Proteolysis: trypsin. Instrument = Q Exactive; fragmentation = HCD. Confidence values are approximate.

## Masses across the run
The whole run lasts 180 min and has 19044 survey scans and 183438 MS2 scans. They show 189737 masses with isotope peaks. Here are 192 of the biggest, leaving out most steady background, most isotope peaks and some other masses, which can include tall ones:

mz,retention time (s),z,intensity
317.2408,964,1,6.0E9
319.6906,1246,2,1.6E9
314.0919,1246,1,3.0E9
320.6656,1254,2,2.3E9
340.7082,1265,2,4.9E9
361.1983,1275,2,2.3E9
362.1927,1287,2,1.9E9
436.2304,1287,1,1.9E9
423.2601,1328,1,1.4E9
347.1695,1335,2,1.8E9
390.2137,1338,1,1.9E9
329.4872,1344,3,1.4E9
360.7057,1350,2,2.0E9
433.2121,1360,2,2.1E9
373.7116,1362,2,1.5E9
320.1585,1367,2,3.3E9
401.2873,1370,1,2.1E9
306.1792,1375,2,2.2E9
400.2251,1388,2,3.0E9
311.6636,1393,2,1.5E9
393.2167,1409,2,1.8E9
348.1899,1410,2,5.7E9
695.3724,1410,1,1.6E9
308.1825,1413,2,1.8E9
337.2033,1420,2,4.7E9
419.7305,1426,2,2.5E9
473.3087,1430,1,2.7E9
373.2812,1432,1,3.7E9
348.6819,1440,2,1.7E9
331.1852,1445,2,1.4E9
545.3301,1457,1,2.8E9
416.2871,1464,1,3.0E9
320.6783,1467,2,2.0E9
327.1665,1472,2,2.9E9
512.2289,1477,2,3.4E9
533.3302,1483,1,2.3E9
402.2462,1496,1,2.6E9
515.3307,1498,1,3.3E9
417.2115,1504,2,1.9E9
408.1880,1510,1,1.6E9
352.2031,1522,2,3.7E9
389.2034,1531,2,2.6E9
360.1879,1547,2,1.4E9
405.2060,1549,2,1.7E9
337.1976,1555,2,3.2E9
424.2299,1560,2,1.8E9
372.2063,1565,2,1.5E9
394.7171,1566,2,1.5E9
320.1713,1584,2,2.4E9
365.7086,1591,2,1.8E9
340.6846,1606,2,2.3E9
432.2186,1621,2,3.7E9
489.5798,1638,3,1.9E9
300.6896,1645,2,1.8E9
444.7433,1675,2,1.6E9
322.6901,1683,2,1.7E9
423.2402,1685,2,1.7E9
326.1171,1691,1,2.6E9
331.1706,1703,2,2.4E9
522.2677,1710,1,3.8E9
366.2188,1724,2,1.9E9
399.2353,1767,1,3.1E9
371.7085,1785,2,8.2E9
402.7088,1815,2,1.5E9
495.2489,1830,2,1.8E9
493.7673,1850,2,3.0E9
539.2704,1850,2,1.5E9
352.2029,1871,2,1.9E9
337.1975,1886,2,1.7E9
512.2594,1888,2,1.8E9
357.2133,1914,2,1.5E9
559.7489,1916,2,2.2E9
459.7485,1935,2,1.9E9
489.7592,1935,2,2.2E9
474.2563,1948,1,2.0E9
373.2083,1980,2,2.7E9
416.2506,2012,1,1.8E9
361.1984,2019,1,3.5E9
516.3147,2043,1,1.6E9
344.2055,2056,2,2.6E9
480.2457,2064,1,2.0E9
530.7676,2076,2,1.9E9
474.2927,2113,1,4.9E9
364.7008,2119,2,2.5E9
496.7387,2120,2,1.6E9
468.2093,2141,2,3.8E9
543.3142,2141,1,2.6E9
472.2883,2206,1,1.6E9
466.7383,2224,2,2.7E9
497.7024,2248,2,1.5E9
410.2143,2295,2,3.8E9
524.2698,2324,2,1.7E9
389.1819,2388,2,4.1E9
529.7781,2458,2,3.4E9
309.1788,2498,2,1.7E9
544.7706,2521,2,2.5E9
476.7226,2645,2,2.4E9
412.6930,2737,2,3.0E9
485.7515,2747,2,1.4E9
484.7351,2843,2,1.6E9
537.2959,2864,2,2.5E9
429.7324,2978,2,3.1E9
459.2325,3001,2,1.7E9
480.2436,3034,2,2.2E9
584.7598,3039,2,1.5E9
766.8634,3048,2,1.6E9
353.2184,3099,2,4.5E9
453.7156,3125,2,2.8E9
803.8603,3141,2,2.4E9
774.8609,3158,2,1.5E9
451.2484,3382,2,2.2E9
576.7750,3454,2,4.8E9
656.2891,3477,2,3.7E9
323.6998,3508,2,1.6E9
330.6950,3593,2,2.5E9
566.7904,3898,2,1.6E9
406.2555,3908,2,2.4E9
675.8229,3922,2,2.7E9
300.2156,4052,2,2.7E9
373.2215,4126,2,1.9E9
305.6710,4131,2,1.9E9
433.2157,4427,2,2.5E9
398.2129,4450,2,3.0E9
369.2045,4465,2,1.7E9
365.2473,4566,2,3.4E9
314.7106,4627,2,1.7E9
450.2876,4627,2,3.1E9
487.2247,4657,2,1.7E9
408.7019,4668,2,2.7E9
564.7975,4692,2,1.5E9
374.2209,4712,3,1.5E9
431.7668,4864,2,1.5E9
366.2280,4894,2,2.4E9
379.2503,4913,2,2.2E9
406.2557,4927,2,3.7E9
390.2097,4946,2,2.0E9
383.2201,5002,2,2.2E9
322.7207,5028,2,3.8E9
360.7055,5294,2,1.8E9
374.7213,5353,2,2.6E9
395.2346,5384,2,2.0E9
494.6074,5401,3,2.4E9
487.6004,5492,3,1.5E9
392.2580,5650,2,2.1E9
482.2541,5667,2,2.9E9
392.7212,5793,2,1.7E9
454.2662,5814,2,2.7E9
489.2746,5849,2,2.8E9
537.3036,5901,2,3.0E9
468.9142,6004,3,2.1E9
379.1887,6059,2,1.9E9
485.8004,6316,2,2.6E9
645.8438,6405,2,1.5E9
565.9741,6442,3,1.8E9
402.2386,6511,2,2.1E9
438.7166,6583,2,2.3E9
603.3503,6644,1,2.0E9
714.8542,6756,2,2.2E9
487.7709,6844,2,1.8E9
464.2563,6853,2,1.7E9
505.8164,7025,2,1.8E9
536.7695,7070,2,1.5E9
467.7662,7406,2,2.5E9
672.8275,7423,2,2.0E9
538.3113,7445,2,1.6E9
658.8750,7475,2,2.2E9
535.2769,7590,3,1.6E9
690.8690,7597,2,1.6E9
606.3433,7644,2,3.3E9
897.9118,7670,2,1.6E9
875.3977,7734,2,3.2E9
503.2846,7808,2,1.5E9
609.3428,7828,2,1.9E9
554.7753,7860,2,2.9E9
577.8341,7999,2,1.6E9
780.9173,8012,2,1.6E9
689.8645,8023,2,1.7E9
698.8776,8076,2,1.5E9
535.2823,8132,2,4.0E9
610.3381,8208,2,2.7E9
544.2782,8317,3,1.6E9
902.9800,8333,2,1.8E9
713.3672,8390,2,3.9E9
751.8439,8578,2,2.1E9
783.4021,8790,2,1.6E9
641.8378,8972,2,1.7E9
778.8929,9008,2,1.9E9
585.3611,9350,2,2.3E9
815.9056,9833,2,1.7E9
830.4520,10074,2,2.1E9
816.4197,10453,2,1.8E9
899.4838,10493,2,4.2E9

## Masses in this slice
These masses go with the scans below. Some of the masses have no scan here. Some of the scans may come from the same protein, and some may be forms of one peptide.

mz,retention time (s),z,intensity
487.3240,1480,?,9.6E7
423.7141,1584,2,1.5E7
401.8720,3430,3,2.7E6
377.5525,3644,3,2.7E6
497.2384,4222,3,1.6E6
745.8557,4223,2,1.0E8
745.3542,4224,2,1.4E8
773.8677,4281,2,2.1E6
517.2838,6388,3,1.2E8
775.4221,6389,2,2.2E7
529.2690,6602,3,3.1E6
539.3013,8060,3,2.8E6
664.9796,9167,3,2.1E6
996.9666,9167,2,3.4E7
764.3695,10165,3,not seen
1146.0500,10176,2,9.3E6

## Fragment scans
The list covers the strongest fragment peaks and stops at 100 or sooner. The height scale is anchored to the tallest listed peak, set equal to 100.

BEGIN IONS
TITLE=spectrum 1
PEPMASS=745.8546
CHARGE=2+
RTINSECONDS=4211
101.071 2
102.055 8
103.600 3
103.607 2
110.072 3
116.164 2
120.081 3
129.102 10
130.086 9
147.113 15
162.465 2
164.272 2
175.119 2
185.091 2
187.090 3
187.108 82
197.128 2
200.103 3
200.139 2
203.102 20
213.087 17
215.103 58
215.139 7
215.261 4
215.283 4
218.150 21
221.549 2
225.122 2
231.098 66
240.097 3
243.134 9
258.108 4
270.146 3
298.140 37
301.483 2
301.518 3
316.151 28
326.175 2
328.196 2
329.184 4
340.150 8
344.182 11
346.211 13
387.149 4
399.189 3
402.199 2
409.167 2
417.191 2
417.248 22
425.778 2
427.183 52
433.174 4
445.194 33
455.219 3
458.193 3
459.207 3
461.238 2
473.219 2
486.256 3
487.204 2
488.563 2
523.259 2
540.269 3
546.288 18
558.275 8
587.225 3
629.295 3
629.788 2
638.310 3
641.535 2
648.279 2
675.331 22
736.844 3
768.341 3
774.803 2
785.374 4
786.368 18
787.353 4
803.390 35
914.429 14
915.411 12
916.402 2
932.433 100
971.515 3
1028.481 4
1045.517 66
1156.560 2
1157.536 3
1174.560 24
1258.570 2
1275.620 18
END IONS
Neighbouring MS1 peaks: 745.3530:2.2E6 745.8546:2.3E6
Labelled peaks: 147.113 = y1 +K, 218.150 = y2 +A, 346.211 = y3 +Q, 417.248 = y4 +A, 546.288 = y5 +E, 675.331 = y6 +E, 803.390 = y7 +Q, 402.199 = y7^2, 932.433 = y8 +E, 1045.517 = y9 +I, 523.259 = y9^2, 1174.560 = y10 +E, 1275.620 = y11 +T, 638.310 = y11^2, 215.103 = b2 +DV, 316.151 = b3 +T, 445.194 = b4 +E, 558.275 = b5 +I, 129.102 = y1-H2O, 130.086 = y1-NH3, 200.139 = y2-H2O, 328.196 = y3-H2O, 329.184 = y3-NH3, 785.374 = y7-H2O, 786.368 = y7-NH3, 914.429 = y8-H2O, 915.411 = y8-NH3, 1028.481 = y9-NH3, 1156.560 = y10-H2O, 1157.536 = y10-NH3, 1258.570 = y11-NH3, 298.140 = b3-H2O, 427.183 = b4-H2O, 540.269 = b5-H2O, 187.108 = a2, 736.844 = precursor-NH3^2, 200.103 = AQ internal, 203.102 = TE-CO internal, 213.087 = TE-H2O internal, 215.139 = EI-CO internal, 225.122 = EI-H2O internal, 231.098 = TE internal, 240.097 = EQ-H2O internal, 243.134 = EI internal, 258.108 = EQ internal, 344.182 = TEI internal, 387.149 = EQE internal, 101.071 = Q immonium, 102.055 = E immonium
First choice: DVTEIEQEEAQAK selected as M+1
Confidence: 0.99
Alternatives: none found
Source protein: U3 small nucleolar RNA-associated protein 13 C-terminal domain-containing protein (RCJMB04_2i1, Q5ZMD3)

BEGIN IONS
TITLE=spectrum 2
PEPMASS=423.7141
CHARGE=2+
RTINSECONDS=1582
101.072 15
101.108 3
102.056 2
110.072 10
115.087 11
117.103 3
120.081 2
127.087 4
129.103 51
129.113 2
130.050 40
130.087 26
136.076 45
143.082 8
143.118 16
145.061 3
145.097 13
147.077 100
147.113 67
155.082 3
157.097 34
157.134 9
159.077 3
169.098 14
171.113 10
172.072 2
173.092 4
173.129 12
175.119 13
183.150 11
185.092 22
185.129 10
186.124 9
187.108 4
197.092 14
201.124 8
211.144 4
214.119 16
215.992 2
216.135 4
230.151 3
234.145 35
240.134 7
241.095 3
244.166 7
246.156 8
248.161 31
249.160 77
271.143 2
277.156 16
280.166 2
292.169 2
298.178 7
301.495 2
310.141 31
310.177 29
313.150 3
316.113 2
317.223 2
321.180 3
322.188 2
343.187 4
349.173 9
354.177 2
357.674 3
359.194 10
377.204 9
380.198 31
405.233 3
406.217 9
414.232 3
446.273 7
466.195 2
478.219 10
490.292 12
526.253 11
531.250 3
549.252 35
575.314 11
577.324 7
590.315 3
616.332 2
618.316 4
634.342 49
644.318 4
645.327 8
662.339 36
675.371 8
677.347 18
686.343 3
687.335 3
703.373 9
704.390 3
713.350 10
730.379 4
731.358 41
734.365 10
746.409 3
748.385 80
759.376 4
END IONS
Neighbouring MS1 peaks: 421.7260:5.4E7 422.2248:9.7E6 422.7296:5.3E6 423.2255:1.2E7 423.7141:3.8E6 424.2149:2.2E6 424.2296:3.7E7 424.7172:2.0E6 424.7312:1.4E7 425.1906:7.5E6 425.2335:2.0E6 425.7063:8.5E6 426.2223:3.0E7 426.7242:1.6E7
Labelled peaks: 147.113 = y1 +K, 234.145 = y2 +S, 349.173 = y3 +D, 478.219 = y4 +E, 549.252 = y5 +A, 662.339 = y6 +L, 380.198 = y7^2 +P, 185.092 = b2 +SP, 298.178 = b3 +L, 129.103 = y1-H2O, 130.087 = y1-NH3, 216.135 = y2-H2O, 280.166 = b3-H2O, 157.097 = a2, 316.113 = AED internal, 526.253 = PLAED internal, 101.108 = K immonium, 102.056 = E immonium
First choice: SPLAEDSK
Confidence: 0.99
Alternatives: none found
Source protein: La ribonucleoprotein 6, translational regulator (LARP6, A0A8V0ZVH9)

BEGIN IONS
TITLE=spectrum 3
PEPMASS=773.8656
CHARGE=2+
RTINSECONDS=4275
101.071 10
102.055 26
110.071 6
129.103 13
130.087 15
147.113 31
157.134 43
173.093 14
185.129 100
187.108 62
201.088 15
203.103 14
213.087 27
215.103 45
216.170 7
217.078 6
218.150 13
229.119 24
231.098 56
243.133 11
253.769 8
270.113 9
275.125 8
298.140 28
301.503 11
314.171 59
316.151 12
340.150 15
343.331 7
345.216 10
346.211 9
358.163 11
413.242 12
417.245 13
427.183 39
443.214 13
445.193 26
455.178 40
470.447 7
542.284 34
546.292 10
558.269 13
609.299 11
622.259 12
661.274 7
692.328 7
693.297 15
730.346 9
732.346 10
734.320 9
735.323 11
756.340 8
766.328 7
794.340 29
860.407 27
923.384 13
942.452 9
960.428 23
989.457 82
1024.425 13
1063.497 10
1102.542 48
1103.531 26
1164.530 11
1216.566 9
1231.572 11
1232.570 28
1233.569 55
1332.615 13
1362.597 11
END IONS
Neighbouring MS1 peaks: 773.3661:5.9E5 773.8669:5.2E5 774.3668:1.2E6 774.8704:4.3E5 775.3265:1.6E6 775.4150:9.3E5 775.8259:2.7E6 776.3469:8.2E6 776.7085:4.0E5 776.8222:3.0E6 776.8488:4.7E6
Labelled peaks: 147.113 = y1 +K, 218.150 = y2 +A, 346.211 = y3 +Q, 417.245 = y4 +A, 546.292 = y5 +E, 732.346 = y6 +E[Carbamidomethyl], 860.407 = y7 +Q, 989.457 = y8 +E, 1102.542 = y9 +I, 1231.572 = y10 +E, 1332.615 = y11 +T, 215.103 = b2 +DV, 316.151 = b3 +T, 445.193 = b4 +E, 558.269 = b5 +I, 129.103 = y1-H2O, 130.087 = y1-NH3, 358.163 = y6-NH3^2, 298.140 = b3-H2O, 427.183 = b4-H2O, 187.108 = a2, 101.071 = Q immonium, 102.055 = E immonium
First choice: DVTEIEQE[Carbamidomethyl]EAQAK
Confidence: 0.70
Alternatives: DVTEIEQEE[Carbamidomethyl]AQAK (confidence 0.05); something unlisted (confidence 0.25)
Source protein: U3 small nucleolar RNA-associated protein 13 C-terminal domain-containing protein (RCJMB04_2i1, Q5ZMD3), if the peptide is right

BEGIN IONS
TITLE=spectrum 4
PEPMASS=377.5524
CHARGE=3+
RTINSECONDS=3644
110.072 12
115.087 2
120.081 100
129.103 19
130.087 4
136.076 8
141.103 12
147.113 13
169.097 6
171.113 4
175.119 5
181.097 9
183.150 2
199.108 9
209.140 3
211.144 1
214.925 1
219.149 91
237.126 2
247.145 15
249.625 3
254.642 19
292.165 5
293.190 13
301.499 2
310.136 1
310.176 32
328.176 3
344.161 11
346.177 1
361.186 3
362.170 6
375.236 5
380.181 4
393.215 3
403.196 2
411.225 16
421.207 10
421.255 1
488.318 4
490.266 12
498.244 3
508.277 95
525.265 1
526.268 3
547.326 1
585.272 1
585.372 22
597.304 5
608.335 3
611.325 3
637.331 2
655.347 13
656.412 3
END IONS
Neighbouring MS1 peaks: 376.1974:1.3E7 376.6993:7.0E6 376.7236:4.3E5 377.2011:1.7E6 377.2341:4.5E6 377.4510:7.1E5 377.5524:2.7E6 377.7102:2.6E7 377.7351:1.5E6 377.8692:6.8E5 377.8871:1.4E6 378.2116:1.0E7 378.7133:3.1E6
Labelled peaks: 175.119 = y1 +R, 361.186 = y3 +AD, 181.097 = y3^2, 498.244 = y4 +H, 249.625 = y4^2, 611.325 = y5 +L, 421.255 = b4, 344.161 = y3-NH3, 209.140 = a2, 110.072 = H immonium
First choice: HVLAVLHADR
Confidence: 0.90
Alternatives: none found
Source protein: Lysosomal protective protein (CTSA, A0A8V0YMN1)

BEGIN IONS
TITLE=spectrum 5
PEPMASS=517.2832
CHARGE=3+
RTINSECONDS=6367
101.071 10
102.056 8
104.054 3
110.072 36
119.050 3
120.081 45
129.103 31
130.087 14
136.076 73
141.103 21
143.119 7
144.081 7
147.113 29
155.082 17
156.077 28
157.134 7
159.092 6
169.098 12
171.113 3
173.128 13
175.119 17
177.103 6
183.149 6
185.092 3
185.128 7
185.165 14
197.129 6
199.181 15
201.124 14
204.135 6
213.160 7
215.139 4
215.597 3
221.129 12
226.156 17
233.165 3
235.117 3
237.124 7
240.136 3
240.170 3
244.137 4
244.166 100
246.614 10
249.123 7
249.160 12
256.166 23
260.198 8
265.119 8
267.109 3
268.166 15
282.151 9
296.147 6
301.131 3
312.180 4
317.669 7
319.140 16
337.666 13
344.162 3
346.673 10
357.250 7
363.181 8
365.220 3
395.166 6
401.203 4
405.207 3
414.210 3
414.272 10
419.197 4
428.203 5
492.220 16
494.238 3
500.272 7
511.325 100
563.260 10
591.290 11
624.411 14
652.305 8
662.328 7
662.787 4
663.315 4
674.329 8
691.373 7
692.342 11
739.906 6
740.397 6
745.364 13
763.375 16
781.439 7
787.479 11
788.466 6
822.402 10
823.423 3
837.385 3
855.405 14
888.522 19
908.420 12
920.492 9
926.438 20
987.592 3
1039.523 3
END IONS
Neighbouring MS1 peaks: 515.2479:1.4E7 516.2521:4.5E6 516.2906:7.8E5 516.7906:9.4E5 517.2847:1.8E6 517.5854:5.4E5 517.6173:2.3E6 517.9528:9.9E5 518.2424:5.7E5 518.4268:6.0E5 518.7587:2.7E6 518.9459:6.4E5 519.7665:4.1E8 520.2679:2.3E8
Labelled peaks: 147.113 = y1 +K, 244.166 = y2 +P, 357.250 = y3 +L, 414.272 = y4 +G, 511.325 = y5 +P, 256.166 = y5^2, 624.411 = y6 +L, 787.479 = y7 +Y, 888.522 = y8 +T, 987.592 = y9 +V, 691.373 = y13^2, 739.906 = y14^2 +P, 169.098 = b2 +AP, 240.136 = b3 +A, 563.260 = b6 +GHE, 662.328 = b7 +V, 763.375 = b8 +T, 926.438 = b9 +Y, 1039.523 = b10 +L, 129.103 = y1-H2O, 130.087 = y1-NH3, 226.156 = y2-H2O, 745.364 = b8-H2O, 908.420 = b9-H2O, 141.103 = a2, 143.119 = GL-CO internal, 155.082 = PG internal, 171.113 = GL internal, 173.128 = VT-CO internal, 201.124 = VT internal, 237.124 = TY-CO internal, 265.119 = TY internal, 267.109 = HE internal, 268.166 = LPG internal, 363.181 = PAGH internal, 365.220 = PGLP internal, 395.166 = AGHE internal, 492.220 = PAGHE internal, 591.290 = PAGHEV internal, 102.056 = E immonium, 110.072 = H immonium, 136.076 = Y immonium
First choice: APAGHEVTYLPGLPK
Confidence: 0.99
Alternatives: none found
Source protein: Lysosomal protective protein (CTSA, A0A8V0YMN1)

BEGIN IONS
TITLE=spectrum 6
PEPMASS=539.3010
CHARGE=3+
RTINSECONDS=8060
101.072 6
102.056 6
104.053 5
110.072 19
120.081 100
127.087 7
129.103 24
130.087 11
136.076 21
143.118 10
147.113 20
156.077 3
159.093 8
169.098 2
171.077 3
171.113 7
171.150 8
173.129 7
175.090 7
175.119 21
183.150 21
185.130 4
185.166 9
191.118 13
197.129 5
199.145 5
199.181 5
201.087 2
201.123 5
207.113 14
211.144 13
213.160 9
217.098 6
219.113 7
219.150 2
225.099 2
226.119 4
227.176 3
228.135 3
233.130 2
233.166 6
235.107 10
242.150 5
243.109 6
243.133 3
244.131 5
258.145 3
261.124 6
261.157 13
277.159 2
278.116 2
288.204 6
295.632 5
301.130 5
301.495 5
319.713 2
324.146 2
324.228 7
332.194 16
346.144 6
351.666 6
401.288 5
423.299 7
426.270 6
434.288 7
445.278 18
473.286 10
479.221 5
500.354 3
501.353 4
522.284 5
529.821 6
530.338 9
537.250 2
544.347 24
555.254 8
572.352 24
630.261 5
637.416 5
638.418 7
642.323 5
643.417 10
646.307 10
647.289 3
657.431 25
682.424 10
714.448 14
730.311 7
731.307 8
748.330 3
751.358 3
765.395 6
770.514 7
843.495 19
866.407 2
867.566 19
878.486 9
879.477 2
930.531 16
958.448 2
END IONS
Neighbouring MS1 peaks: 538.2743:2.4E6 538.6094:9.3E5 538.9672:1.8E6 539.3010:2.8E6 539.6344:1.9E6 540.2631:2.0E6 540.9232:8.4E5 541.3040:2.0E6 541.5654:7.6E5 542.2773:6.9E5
Labelled peaks: 147.113 = y1 +K, 261.157 = y2 +N, 332.194 = y3 +A, 445.278 = y4 +I, 544.347 = y5 +V, 657.431 = y6 +L, 770.514 = y7 +L, 867.566 = y8 +P, 434.288 = y8^2, 219.113 = b2 +FA, 748.330 = b7, 129.103 = y1-H2O, 130.087 = y1-NH3, 244.131 = y2-NH3, 730.311 = b7-H2O, 731.307 = b7-NH3, 191.118 = a2, 324.228 = PLL internal, 423.299 = PLLV internal, 101.072 = Q immonium, 102.056 = E immonium, 120.081 = F immonium
First choice: FAENQGTPLLVIANK selected as M+1
Confidence: 0.99
Alternatives: none found
Source protein: ADP-ribosylation factor-like protein 4C (ARL4C, P56559, Homo sapiens)

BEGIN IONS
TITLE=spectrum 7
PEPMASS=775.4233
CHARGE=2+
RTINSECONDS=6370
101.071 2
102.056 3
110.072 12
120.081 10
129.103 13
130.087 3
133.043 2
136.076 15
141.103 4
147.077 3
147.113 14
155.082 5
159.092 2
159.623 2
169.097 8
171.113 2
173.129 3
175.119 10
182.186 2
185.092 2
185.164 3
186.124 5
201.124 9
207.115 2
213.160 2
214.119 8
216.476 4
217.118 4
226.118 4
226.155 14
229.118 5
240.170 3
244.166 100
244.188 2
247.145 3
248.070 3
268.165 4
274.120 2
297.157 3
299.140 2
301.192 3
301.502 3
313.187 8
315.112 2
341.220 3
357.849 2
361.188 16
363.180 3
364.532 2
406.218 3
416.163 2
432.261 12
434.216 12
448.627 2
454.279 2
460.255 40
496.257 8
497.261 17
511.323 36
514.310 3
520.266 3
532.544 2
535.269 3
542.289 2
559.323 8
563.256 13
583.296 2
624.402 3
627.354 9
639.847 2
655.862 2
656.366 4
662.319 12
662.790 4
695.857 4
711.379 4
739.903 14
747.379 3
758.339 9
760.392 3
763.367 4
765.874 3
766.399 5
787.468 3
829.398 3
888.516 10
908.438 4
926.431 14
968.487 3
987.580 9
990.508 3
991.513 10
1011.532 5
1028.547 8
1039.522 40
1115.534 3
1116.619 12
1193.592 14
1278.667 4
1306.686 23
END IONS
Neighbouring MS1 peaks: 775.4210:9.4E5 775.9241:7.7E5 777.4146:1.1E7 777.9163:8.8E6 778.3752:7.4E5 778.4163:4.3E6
The same neutral mass as scan 5, in a different charge state and at about the same time. The peaks in common include scan 5's y1, y2, y5, y6, y7, y8, y9 and y14^2.
Labelled peaks: 147.113 = y1 +K, 244.166 = y2 +P, 511.323 = y5 +PGL, 624.402 = y6 +L, 787.468 = y7 +Y, 888.516 = y8 +T, 987.580 = y9 +V, 1116.619 = y10 +E, 627.354 = y11^2 +H, 655.862 = y12^2 +G, 739.903 = y14^2 +PA, 169.097 = b2 +AP, 297.157 = b4 +AG, 434.216 = b5 +H, 563.256 = b6 +E, 662.319 = b7 +V, 763.367 = b8 +T, 926.431 = b9 +Y, 1039.522 = b10 +L, 520.266 = b10^2, 1193.592 = b12 +PG, 1306.686 = b13 +L, 129.103 = y1-H2O, 130.087 = y1-NH3, 226.155 = y2-H2O, 908.438 = b9-H2O, 141.103 = a2, 406.218 = a5, 155.082 = PG internal, 171.113 = GL internal, 173.129 = VT-CO internal, 201.124 = VT internal, 226.118 = PAG internal, 229.118 = EV internal, 268.165 = LPG internal, 102.056 = E immonium, 110.072 = H immonium, 136.076 = Y immonium, 656.366 = y12^2 iso1
First choice: APAGHEVTYLPGLPK
Confidence: 0.99
Alternatives: none found
Source protein: Lysosomal protective protein (CTSA, A0A8V0YMN1)

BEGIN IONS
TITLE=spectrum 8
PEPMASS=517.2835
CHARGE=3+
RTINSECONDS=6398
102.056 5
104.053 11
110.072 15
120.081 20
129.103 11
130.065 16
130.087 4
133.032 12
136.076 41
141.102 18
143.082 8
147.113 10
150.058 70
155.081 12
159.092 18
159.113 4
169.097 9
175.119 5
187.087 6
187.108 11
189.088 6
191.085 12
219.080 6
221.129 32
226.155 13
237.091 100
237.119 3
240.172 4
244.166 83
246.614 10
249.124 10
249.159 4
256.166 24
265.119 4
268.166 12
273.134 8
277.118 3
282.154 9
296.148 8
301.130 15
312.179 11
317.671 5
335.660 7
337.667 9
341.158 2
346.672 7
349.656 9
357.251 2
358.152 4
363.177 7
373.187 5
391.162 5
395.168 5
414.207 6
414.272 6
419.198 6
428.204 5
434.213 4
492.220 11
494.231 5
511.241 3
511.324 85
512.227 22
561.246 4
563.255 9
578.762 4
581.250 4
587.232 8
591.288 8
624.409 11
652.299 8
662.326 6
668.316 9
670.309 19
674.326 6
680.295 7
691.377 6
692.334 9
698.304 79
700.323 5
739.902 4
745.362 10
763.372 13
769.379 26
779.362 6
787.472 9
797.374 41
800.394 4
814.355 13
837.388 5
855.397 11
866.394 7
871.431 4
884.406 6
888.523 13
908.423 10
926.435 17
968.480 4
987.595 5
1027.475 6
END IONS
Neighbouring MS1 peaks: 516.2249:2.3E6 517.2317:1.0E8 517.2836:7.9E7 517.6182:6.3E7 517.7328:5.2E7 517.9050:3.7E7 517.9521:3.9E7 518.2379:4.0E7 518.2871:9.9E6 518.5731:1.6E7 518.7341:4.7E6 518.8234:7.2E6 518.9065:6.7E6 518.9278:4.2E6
The same precursor as scan 5. Recurring here: scan 5's y5, y5^2, y6, y7, y8, y9, y13^2 and y14^2.
Labelled peaks: 147.113 = y1 +K, 244.166 = y2 +P, 357.251 = y3 +L, 414.272 = y4 +G, 511.324 = y5 +P, 256.166 = y5^2, 624.409 = y6 +L, 787.472 = y7 +Y, 888.523 = y8 +T, 987.595 = y9 +V, 691.377 = y13^2, 739.902 = y14^2 +P, 169.097 = b2 +AP, 434.213 = b5 +AGH, 563.255 = b6 +E, 662.326 = b7 +V, 763.372 = b8 +T, 926.435 = b9 +Y, 129.103 = y1-H2O, 130.087 = y1-NH3, 226.155 = y2-H2O, 745.362 = b8-H2O, 373.187 = b8-H2O^2, 908.423 = b9-H2O, 141.102 = a2, 268.166 = LPG internal, 363.177 = PAGH internal, 395.168 = AGHE internal, 492.220 = PAGHE internal, 591.288 = PAGHEV internal, 102.056 = E immonium, 110.072 = H immonium, 136.076 = Y immonium
First choice: APAGHEVTYLPGLPK
Confidence: 0.99
Alternatives: none found
Source protein: Lysosomal protective protein (CTSA, A0A8V0YMN1)

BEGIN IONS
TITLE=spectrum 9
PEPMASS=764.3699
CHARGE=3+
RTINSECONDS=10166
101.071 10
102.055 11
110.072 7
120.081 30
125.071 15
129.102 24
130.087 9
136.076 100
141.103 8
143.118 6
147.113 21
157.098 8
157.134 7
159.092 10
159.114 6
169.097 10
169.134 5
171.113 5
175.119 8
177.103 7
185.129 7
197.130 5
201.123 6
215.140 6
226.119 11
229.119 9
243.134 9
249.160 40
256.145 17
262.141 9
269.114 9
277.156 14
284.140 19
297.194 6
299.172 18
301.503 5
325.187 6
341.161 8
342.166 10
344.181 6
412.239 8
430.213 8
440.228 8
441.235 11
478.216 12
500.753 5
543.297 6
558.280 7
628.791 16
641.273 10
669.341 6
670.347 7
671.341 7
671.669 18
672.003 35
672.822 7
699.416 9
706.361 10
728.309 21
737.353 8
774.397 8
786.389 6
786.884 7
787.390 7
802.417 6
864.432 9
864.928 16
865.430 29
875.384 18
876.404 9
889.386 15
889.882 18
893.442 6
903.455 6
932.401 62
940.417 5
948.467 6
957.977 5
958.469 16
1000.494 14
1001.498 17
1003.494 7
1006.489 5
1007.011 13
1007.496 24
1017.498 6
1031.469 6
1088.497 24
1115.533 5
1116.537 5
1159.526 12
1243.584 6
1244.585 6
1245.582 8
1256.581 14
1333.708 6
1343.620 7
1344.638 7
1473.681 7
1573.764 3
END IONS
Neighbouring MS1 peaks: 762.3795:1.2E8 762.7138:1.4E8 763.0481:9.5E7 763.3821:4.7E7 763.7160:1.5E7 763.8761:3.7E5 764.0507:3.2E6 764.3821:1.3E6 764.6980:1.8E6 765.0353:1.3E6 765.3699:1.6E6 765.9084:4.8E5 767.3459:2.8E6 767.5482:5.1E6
Labelled peaks: 147.113 = y1 +K, 262.141 = y2 +D, 478.216 = y4 +SE, 641.273 = y5 +Y, 728.309 = y6 +S, 875.384 = y7 +F, 932.401 = y8 +G, 1031.469 = y9 +V, 1088.497 = y10 +G, 1159.526 = y11 +A, 1256.581 = y12 +P, 628.791 = y12^2, 1343.620 = y13 +S, 185.129 = b2 +IA, 299.172 = b3 +N, 430.213 = b4 +M, 543.297 = b5 +L, 706.361 = b6 +Y, 129.102 = y1-H2O, 130.087 = y1-NH3, 802.417 = b7-NH3, 1017.498 = b9-H2O, 1115.533 = b10-NH3, 157.134 = a2, 226.119 = PAG internal, 325.187 = PAGV internal, 102.055 = E immonium, 120.081 = F immonium, 136.076 = Y immonium, 1116.537 = b10-NH3 iso1
First choice: IANMLYLESPAGVGFSYSEDK
Confidence: 0.99
Alternatives: none found
Source protein: Lysosomal protective protein (CTSA, A0A8V0YMN1)

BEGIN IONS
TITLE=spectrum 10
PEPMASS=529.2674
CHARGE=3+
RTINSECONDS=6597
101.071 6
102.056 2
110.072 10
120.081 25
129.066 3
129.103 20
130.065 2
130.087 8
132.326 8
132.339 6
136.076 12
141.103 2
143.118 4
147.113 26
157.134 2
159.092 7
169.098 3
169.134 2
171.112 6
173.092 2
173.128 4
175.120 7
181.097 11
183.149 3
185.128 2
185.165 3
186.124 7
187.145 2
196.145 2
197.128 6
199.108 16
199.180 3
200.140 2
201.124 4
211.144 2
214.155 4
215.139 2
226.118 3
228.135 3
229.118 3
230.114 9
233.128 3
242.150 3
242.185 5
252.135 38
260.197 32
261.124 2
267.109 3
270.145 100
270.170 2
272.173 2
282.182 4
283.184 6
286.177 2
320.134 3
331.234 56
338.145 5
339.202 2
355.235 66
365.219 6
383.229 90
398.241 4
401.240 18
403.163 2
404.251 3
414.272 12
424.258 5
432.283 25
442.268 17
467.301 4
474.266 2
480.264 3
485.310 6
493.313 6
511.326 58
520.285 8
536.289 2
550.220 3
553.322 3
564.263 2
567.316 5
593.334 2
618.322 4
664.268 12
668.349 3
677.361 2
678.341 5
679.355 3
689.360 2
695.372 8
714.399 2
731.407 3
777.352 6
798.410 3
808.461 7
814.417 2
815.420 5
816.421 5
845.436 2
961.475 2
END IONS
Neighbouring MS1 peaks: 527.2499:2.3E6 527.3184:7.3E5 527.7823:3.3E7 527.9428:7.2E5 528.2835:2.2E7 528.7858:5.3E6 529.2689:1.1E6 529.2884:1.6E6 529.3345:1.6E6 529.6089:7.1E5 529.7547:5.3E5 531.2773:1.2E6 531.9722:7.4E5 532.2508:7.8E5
Labelled peaks: 147.113 = y1 +K, 260.197 = y2 +I, 404.251 = y4 +SG, 567.316 = y5 +Y, 695.372 = y6 +Q, 808.461 = y7 +L, 267.109 = b2 +HE, 338.145 = b3 +A, 664.268 = b6 +PDN, 777.352 = b7 +L, 129.103 = y1-H2O, 130.087 = y1-NH3, 242.185 = y2-H2O, 677.361 = y6-H2O, 678.341 = y6-NH3, 320.134 = b3-H2O, 101.071 = Q immonium, 102.056 = E immonium, 110.072 = H immonium, 136.076 = Y immonium
First choice: HEAPDNLLQYSGIK selected as M+1
Confidence: 0.80
Alternatives: HEAPDN[Deamidated]LLQYSGIK (confidence 0.05)
Source protein: U3 small nucleolar RNA-associated protein 13 C-terminal domain-containing protein (RCJMB04_2i1, Q5ZMD3)

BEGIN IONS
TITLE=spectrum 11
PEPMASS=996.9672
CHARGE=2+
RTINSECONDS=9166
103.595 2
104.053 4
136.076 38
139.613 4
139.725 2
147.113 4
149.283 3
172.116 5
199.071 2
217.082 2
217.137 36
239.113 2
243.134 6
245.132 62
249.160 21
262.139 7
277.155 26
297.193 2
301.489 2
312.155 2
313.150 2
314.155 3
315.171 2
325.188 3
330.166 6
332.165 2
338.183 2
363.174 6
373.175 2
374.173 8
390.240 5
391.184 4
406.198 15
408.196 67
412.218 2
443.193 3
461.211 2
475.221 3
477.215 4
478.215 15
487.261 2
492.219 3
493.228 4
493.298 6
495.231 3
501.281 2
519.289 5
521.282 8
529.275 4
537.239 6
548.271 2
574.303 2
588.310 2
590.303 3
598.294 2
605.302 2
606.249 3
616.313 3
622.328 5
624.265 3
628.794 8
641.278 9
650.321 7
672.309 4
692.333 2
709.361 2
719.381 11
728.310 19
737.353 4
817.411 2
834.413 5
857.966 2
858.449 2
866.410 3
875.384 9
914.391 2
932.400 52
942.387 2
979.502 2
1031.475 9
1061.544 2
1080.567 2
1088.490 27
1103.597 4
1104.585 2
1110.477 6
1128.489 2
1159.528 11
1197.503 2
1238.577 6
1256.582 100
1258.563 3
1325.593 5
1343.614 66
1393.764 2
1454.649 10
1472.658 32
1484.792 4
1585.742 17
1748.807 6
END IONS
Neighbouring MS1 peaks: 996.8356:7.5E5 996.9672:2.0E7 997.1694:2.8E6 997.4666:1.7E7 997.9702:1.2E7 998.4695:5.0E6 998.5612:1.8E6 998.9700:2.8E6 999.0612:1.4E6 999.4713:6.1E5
Relative to scan 9, the neutral mass is about 298.17 Da lighter. Recurring here: scan 9's y7, y8, y9, y10, y11, y12, y12^2 and y13. Moved by the same mass: scan 9's b5 to 245.132 (b2 here), b6 to 408.196 (b3 here).
Labelled peaks: 147.113 = y1 +K, 262.139 = y2 +D, 391.184 = y3 +E, 478.215 = y4 +S, 641.278 = y5 +Y, 728.310 = y6 +S, 875.384 = y7 +F, 932.400 = y8 +G, 1031.475 = y9 +V, 1088.490 = y10 +G, 1159.528 = y11 +A, 1256.582 = y12 +P, 628.794 = y12^2, 1343.614 = y13 +S, 672.309 = y13^2, 1472.658 = y14 +E, 1585.742 = y15 +L, 1748.807 = y16 +Y, 245.132 = b2 +ML, 408.196 = b3 +Y, 521.282 = b4 +L, 650.321 = b5 +E, 737.353 = b6 +S, 834.413 = b7 +P, 1061.544 = b10 +AGV, 373.175 = y3-H2O, 914.391 = y8-H2O, 1238.577 = y12-H2O, 1325.593 = y13-H2O, 1454.649 = y14-H2O, 217.137 = a2, 622.328 = a5, 709.361 = a6, 199.071 = ES-H2O internal, 217.082 = ES internal, 243.134 = LE internal, 249.160 = LY-CO internal, 277.155 = LY internal, 312.155 = LES-H2O internal, 313.150 = SPAG internal, 325.188 = PAGV internal, 330.166 = LES internal, 390.240 = LYL internal, 406.198 = YLE internal, 493.228 = YLES internal, 529.275 = PAGVGF internal, 104.053 = M immonium, 136.076 = Y immonium
First choice: MLYLESPAGVGFSYSEDK
Confidence: 0.99
Alternatives: none found
Source protein: Lysosomal protective protein (CTSA, A0A8V0YMN1)

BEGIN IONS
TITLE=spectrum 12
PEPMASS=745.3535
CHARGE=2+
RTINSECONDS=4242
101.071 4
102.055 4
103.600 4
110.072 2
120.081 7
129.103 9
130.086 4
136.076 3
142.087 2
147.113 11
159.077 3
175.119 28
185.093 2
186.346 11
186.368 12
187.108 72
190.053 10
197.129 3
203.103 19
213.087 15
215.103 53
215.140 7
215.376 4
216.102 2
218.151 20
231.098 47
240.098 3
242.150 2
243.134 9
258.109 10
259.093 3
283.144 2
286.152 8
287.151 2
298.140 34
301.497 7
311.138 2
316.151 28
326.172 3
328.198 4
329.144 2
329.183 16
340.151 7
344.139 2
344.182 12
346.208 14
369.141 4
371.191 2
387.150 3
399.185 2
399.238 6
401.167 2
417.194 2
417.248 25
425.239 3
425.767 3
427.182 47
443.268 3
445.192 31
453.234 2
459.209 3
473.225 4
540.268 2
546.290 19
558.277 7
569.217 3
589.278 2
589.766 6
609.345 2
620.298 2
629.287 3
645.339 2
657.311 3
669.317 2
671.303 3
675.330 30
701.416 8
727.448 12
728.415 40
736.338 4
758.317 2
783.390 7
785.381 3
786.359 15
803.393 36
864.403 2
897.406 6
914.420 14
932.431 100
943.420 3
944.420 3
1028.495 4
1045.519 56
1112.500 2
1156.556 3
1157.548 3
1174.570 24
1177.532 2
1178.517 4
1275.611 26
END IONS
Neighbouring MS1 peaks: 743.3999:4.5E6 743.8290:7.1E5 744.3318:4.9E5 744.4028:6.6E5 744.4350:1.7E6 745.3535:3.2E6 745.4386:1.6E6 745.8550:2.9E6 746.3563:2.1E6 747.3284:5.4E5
Labelled peaks: 147.113 = y1 +K, 218.151 = y2 +A, 346.208 = y3 +Q, 417.248 = y4 +A, 546.290 = y5 +E, 675.330 = y6 +E, 803.393 = y7 +Q, 932.431 = y8 +E, 1045.519 = y9 +I, 1174.570 = y10 +E, 1275.611 = y11 +T, 215.103 = b2 +DV, 316.151 = b3 +T, 445.192 = b4 +E, 558.277 = b5 +I, 944.420 = b8 +EQE, 129.103 = y1-H2O, 130.086 = y1-NH3, 328.198 = y3-H2O, 329.183 = y3-NH3, 399.238 = y4-H2O, 785.381 = y7-H2O, 786.359 = y7-NH3, 914.420 = y8-H2O, 1028.495 = y9-NH3, 1156.556 = y10-H2O, 1157.548 = y10-NH3, 298.140 = b3-H2O, 427.182 = b4-H2O, 540.268 = b5-H2O, 669.317 = b6-H2O, 187.108 = a2, 203.103 = TE-CO internal, 213.087 = TE-H2O internal, 215.140 = EI-CO internal, 231.098 = TE internal, 240.098 = EQ-H2O internal, 243.134 = EI internal, 258.109 = EQ internal, 259.093 = EE internal, 311.138 = EAQ-H2O internal, 326.172 = TEI-H2O internal, 329.144 = EAQ internal, 344.182 = TEI internal, 369.141 = EQE-H2O internal, 371.191 = IEQ internal, 387.150 = EQE internal, 473.225 = TEIE internal, 101.071 = Q immonium, 102.055 = E immonium
First choice: DVTEIEQEEAQAK
Confidence: 0.99
Alternatives: none found
Source protein: U3 small nucleolar RNA-associated protein 13 C-terminal domain-containing protein (RCJMB04_2i1, Q5ZMD3)

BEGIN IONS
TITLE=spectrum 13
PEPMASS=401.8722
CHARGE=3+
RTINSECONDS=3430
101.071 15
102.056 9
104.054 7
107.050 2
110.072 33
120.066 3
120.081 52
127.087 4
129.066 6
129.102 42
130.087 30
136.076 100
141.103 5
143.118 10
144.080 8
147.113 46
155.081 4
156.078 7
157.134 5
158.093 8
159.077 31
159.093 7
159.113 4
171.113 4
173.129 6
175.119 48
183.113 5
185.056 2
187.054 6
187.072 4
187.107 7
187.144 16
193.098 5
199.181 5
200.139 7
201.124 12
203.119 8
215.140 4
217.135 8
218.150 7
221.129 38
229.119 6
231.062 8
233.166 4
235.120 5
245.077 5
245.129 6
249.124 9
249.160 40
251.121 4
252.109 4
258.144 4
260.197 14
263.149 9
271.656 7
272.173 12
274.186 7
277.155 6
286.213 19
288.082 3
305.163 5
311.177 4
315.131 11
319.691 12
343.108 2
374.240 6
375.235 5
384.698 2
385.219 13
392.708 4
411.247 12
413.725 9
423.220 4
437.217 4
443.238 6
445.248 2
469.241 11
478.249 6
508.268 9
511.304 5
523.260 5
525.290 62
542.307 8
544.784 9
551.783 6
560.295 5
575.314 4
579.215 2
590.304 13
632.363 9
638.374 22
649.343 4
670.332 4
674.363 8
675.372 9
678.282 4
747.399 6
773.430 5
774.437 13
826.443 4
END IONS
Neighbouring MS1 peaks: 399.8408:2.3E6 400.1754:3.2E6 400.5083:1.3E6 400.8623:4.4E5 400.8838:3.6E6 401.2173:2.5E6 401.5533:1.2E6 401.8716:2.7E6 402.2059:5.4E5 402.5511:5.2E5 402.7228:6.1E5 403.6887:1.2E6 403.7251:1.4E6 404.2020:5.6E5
Labelled peaks: 147.113 = y1 +K, 260.197 = y2 +L, 632.363 = y6, 385.219 = y7^2 +H, 826.443 = y8 +G, 413.725 = y8^2, 478.249 = y9^2 +E, 551.783 = y10^2 +F, 249.124 = b2 +TF, 129.102 = y1-H2O, 130.087 = y1-NH3, 215.140 = y4-NH3^2, 469.241 = y9-H2O^2, 221.129 = a2, 258.144 = ASV internal, 102.056 = E immonium, 110.072 = H immonium, 120.081 = F immonium
First choice: TFEGHDASVLK
Confidence: 0.95
Alternatives: none found
Source protein: U3 small nucleolar RNA-associated protein 13 C-terminal domain-containing protein (RCJMB04_2i1, Q5ZMD3)

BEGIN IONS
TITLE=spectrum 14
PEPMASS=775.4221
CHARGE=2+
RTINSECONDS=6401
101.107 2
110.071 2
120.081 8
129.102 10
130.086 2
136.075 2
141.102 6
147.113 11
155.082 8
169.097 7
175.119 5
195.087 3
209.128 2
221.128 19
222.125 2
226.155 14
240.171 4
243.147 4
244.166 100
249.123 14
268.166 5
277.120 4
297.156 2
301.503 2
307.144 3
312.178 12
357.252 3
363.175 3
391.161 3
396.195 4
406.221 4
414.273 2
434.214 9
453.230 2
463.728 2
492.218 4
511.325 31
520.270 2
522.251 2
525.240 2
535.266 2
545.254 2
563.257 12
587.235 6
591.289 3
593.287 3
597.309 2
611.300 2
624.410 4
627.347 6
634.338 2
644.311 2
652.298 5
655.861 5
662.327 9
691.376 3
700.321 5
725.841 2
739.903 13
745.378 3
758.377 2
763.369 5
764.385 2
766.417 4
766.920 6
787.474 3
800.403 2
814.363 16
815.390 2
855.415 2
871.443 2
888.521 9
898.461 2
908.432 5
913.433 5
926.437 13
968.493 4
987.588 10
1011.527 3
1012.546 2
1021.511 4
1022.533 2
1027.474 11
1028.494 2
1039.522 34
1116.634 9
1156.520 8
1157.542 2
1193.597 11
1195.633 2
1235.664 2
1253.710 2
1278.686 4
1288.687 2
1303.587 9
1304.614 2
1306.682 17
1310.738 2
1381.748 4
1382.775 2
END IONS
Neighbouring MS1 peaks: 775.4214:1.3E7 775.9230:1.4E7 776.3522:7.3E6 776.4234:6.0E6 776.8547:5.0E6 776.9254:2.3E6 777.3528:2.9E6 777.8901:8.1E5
Same neutral mass as scan 8, in a different charge state and at about the same time. Recurring here: that scan's y4, y5, y6, y7, y8, y9, y13^2 and y14^2.
Labelled peaks: 147.113 = y1 +K, 244.166 = y2 +P, 357.252 = y3 +L, 414.273 = y4 +G, 511.325 = y5 +P, 624.410 = y6 +L, 787.474 = y7 +Y, 888.521 = y8 +T, 987.588 = y9 +V, 1116.634 = y10 +E, 627.347 = y11^2 +H, 655.861 = y12^2 +G, 1381.748 = y13 +A, 691.376 = y13^2, 739.903 = y14^2 +P, 169.097 = b2 +AP, 297.156 = b4 +AG, 434.214 = b5 +H, 563.257 = b6 +E, 662.327 = b7 +V, 763.369 = b8 +T, 926.437 = b9 +Y, 463.728 = b9^2, 1039.522 = b10 +L, 520.270 = b10^2, 1193.597 = b12 +PG, 597.309 = b12^2, 1306.682 = b13 +L, 129.102 = y1-H2O, 130.086 = y1-NH3, 226.155 = y2-H2O, 222.125 = b3-H2O, 545.254 = b6-H2O, 644.311 = b7-H2O, 908.432 = b9-H2O, 1021.511 = b10-H2O, 141.102 = a2, 406.221 = a5, 535.266 = a6, 1011.527 = a10, 1278.686 = a13, 766.417 = precursor-H2O^2, 766.920 = precursor-NH3^2, 155.082 = PG internal, 195.087 = GH internal, 268.166 = LPG internal, 363.175 = PAGH internal, 492.218 = PAGHE internal, 591.289 = PAGHEV internal, 101.107 = K immonium, 110.071 = H immonium, 136.075 = Y immonium
First choice: APAGHEVTYLPGLPK
Confidence: 0.99
Alternatives: none found
Source protein: Lysosomal protective protein (CTSA, A0A8V0YMN1)

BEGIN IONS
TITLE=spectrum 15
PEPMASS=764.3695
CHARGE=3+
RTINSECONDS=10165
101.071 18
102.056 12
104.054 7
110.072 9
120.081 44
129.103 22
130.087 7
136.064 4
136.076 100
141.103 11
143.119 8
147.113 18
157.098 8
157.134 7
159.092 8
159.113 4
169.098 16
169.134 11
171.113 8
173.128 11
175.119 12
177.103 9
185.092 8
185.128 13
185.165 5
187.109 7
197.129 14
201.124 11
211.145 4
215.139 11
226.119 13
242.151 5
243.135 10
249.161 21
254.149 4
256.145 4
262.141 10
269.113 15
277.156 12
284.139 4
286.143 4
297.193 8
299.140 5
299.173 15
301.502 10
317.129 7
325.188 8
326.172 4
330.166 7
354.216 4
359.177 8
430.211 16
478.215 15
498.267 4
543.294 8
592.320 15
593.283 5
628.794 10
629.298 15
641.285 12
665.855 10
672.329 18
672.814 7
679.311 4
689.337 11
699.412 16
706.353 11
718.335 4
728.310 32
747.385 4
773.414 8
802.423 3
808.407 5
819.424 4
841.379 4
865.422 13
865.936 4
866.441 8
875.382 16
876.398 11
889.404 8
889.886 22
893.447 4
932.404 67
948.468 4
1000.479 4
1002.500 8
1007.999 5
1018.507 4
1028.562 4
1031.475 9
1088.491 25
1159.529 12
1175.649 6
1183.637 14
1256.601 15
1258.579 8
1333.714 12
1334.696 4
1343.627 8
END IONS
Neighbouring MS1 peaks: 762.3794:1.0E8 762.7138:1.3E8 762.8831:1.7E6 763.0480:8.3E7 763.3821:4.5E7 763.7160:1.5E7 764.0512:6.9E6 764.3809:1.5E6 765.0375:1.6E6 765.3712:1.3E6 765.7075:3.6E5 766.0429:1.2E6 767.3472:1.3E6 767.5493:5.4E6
Same precursor as scan 9 and at about the same time. The peaks in common include scan 9's y7, y8, y9, y10, y11, y12, y12^2 and y13.
Labelled peaks: 147.113 = y1 +K, 262.141 = y2 +D, 478.215 = y4 +SE, 641.285 = y5 +Y, 728.310 = y6 +S, 875.382 = y7 +F, 932.404 = y8 +G, 1031.475 = y9 +V, 1088.491 = y10 +G, 1159.529 = y11 +A, 1256.601 = y12 +P, 628.794 = y12^2, 1343.627 = y13 +S, 185.128 = b2 +IA, 299.173 = b3 +N, 430.211 = b4 +M, 543.294 = b5 +L, 706.353 = b6 +Y, 948.468 = b8 +LE, 129.103 = y1-H2O, 130.087 = y1-NH3, 689.337 = b6-NH3, 802.423 = b7-NH3, 1018.507 = b9-NH3, 157.134 = a2, 141.103 = PA-CO internal, 157.098 = GV internal, 169.098 = PA internal, 185.092 = SP internal, 215.139 = LE-CO internal, 226.119 = PAG internal, 243.135 = LE internal, 249.161 = LY-CO internal, 277.156 = LY internal, 317.129 = ANM internal, 325.188 = PAGV internal, 330.166 = LES internal, 359.177 = NML internal, 102.056 = E immonium, 104.054 = M immonium, 120.081 = F immonium, 136.076 = Y immonium, 629.298 = y12^2 iso1
First choice: IANMLYLESPAGVGFSYSEDK
Confidence: 0.99
Alternatives: none found
Source protein: Lysosomal protective protein (CTSA, A0A8V0YMN1)

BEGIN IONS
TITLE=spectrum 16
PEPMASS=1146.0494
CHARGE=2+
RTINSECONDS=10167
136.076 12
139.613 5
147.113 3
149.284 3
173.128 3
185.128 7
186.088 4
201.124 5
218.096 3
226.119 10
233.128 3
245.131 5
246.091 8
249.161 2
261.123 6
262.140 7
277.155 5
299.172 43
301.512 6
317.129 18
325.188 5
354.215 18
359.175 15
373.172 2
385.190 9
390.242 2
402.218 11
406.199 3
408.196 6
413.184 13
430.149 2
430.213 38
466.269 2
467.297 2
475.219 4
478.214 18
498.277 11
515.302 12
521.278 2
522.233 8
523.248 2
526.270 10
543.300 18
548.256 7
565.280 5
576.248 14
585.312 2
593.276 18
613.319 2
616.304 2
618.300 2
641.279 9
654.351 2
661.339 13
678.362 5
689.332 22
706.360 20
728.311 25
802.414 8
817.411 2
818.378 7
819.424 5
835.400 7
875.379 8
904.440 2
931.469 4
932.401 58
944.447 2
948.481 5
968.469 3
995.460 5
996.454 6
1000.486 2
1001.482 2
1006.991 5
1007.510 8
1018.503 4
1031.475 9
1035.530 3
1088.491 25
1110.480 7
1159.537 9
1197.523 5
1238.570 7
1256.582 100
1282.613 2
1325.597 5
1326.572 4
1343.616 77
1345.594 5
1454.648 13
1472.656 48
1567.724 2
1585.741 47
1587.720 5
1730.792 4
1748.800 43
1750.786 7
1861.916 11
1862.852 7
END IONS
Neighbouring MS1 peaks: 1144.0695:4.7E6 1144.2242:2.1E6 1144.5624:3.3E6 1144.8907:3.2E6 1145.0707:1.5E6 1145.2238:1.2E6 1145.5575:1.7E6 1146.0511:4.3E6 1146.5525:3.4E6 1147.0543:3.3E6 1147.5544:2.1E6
Same neutral mass as scan 15, at another charge and at about the same time. Shared peaks include scan 15's y6, y7, y8, y9, y10, y11, y12 and y13.
Labelled peaks: 147.113 = y1 +K, 262.140 = y2 +D, 478.214 = y4 +SE, 641.279 = y5 +Y, 728.311 = y6 +S, 875.379 = y7 +F, 932.401 = y8 +G, 1031.475 = y9 +V, 1088.491 = y10 +G, 1159.537 = y11 +A, 1256.582 = y12 +P, 1343.616 = y13 +S, 1472.656 = y14 +E, 1585.741 = y15 +L, 1748.800 = y16 +Y, 185.128 = b2 +IA, 299.172 = b3 +N, 430.213 = b4 +M, 543.300 = b5 +L, 706.360 = b6 +Y, 948.481 = b8 +LE, 1035.530 = b9 +S, 373.172 = y3-H2O, 1238.570 = y12-H2O, 1325.597 = y13-H2O, 1326.572 = y13-NH3, 1454.648 = y14-H2O, 1567.724 = y15-H2O, 1730.792 = y16-H2O, 413.184 = b4-NH3, 526.270 = b5-NH3, 689.332 = b6-NH3, 802.414 = b7-NH3, 931.469 = b8-NH3, 1018.503 = b9-NH3, 402.218 = a4, 515.302 = a5, 678.362 = a6, 186.088 = AN internal, 218.096 = NM-CO internal, 226.119 = PAG internal, 245.131 = ML internal, 246.091 = NM internal, 249.161 = LY-CO internal, 277.155 = LY internal, 317.129 = ANM internal, 325.188 = PAGV internal, 359.175 = NML internal, 390.242 = LYL internal, 406.199 = YLE internal, 408.196 = MLY internal, 521.278 = MLYL internal, 136.076 = Y immonium
First choice: IANMLYLESPAGVGFSYSEDK
Confidence: 0.99
Alternatives: none found
Source protein: Lysosomal protective protein (CTSA, A0A8V0YMN1)

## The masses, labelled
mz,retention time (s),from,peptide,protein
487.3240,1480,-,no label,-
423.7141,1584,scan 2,SPLAEDSK,LARP6
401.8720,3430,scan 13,TFEGHDASVLK,U3 small nucleolar RNA-associated protein 13 C-terminal domain-containing protein (Q5ZMD3)
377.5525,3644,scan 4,HVLAVLHADR,CTSA
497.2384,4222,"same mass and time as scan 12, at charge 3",DVTEIEQEEAQAK,U3 small nucleolar RNA-associated protein 13 C-terminal domain-containing protein (Q5ZMD3)
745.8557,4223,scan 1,DVTEIEQEEAQAK selected as M+1,U3 small nucleolar RNA-associated protein 13 C-terminal domain-containing protein (Q5ZMD3)
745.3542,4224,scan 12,DVTEIEQEEAQAK,U3 small nucleolar RNA-associated protein 13 C-terminal domain-containing protein (Q5ZMD3)
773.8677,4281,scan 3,DVTEIEQE[Carbamidomethyl]EAQAK (uncertain),"U3 small nucleolar RNA-associated protein 13 C-terminal domain-containing protein (Q5ZMD3), if the peptide is right"
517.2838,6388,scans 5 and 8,APAGHEVTYLPGLPK,CTSA
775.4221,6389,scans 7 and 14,APAGHEVTYLPGLPK,CTSA
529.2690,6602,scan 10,HEAPDNLLQYSGIK selected as M+1 (uncertain),U3 small nucleolar RNA-associated protein 13 C-terminal domain-containing protein (Q5ZMD3)
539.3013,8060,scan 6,FAENQGTPLLVIANK selected as M+1,ARL4C
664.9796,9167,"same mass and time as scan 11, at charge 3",MLYLESPAGVGFSYSEDK,CTSA
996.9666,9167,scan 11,MLYLESPAGVGFSYSEDK,CTSA
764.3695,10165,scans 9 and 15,IANMLYLESPAGVGFSYSEDK,CTSA
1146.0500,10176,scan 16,IANMLYLESPAGVGFSYSEDK,CTSA

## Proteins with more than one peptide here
- Scans 1, 10, 12 and 13: 3 peptides of U3 small nucleolar RNA-associated protein 13 C-terminal domain-containing protein (RCJMB04_2i1, Q5ZMD3). These scans cover residues 569-579, 645-657 and 752-765 of its 812 residues. Scan 3 may belong here too.
- Scans 4, 5, 7, 8, 9, 11, 14, 15 and 16: 4 peptides of Lysosomal protective protein (CTSA, A0A8V0YMN1). These scans cover residues 571-580, 675-689 and 766-786 of its 1128 residues.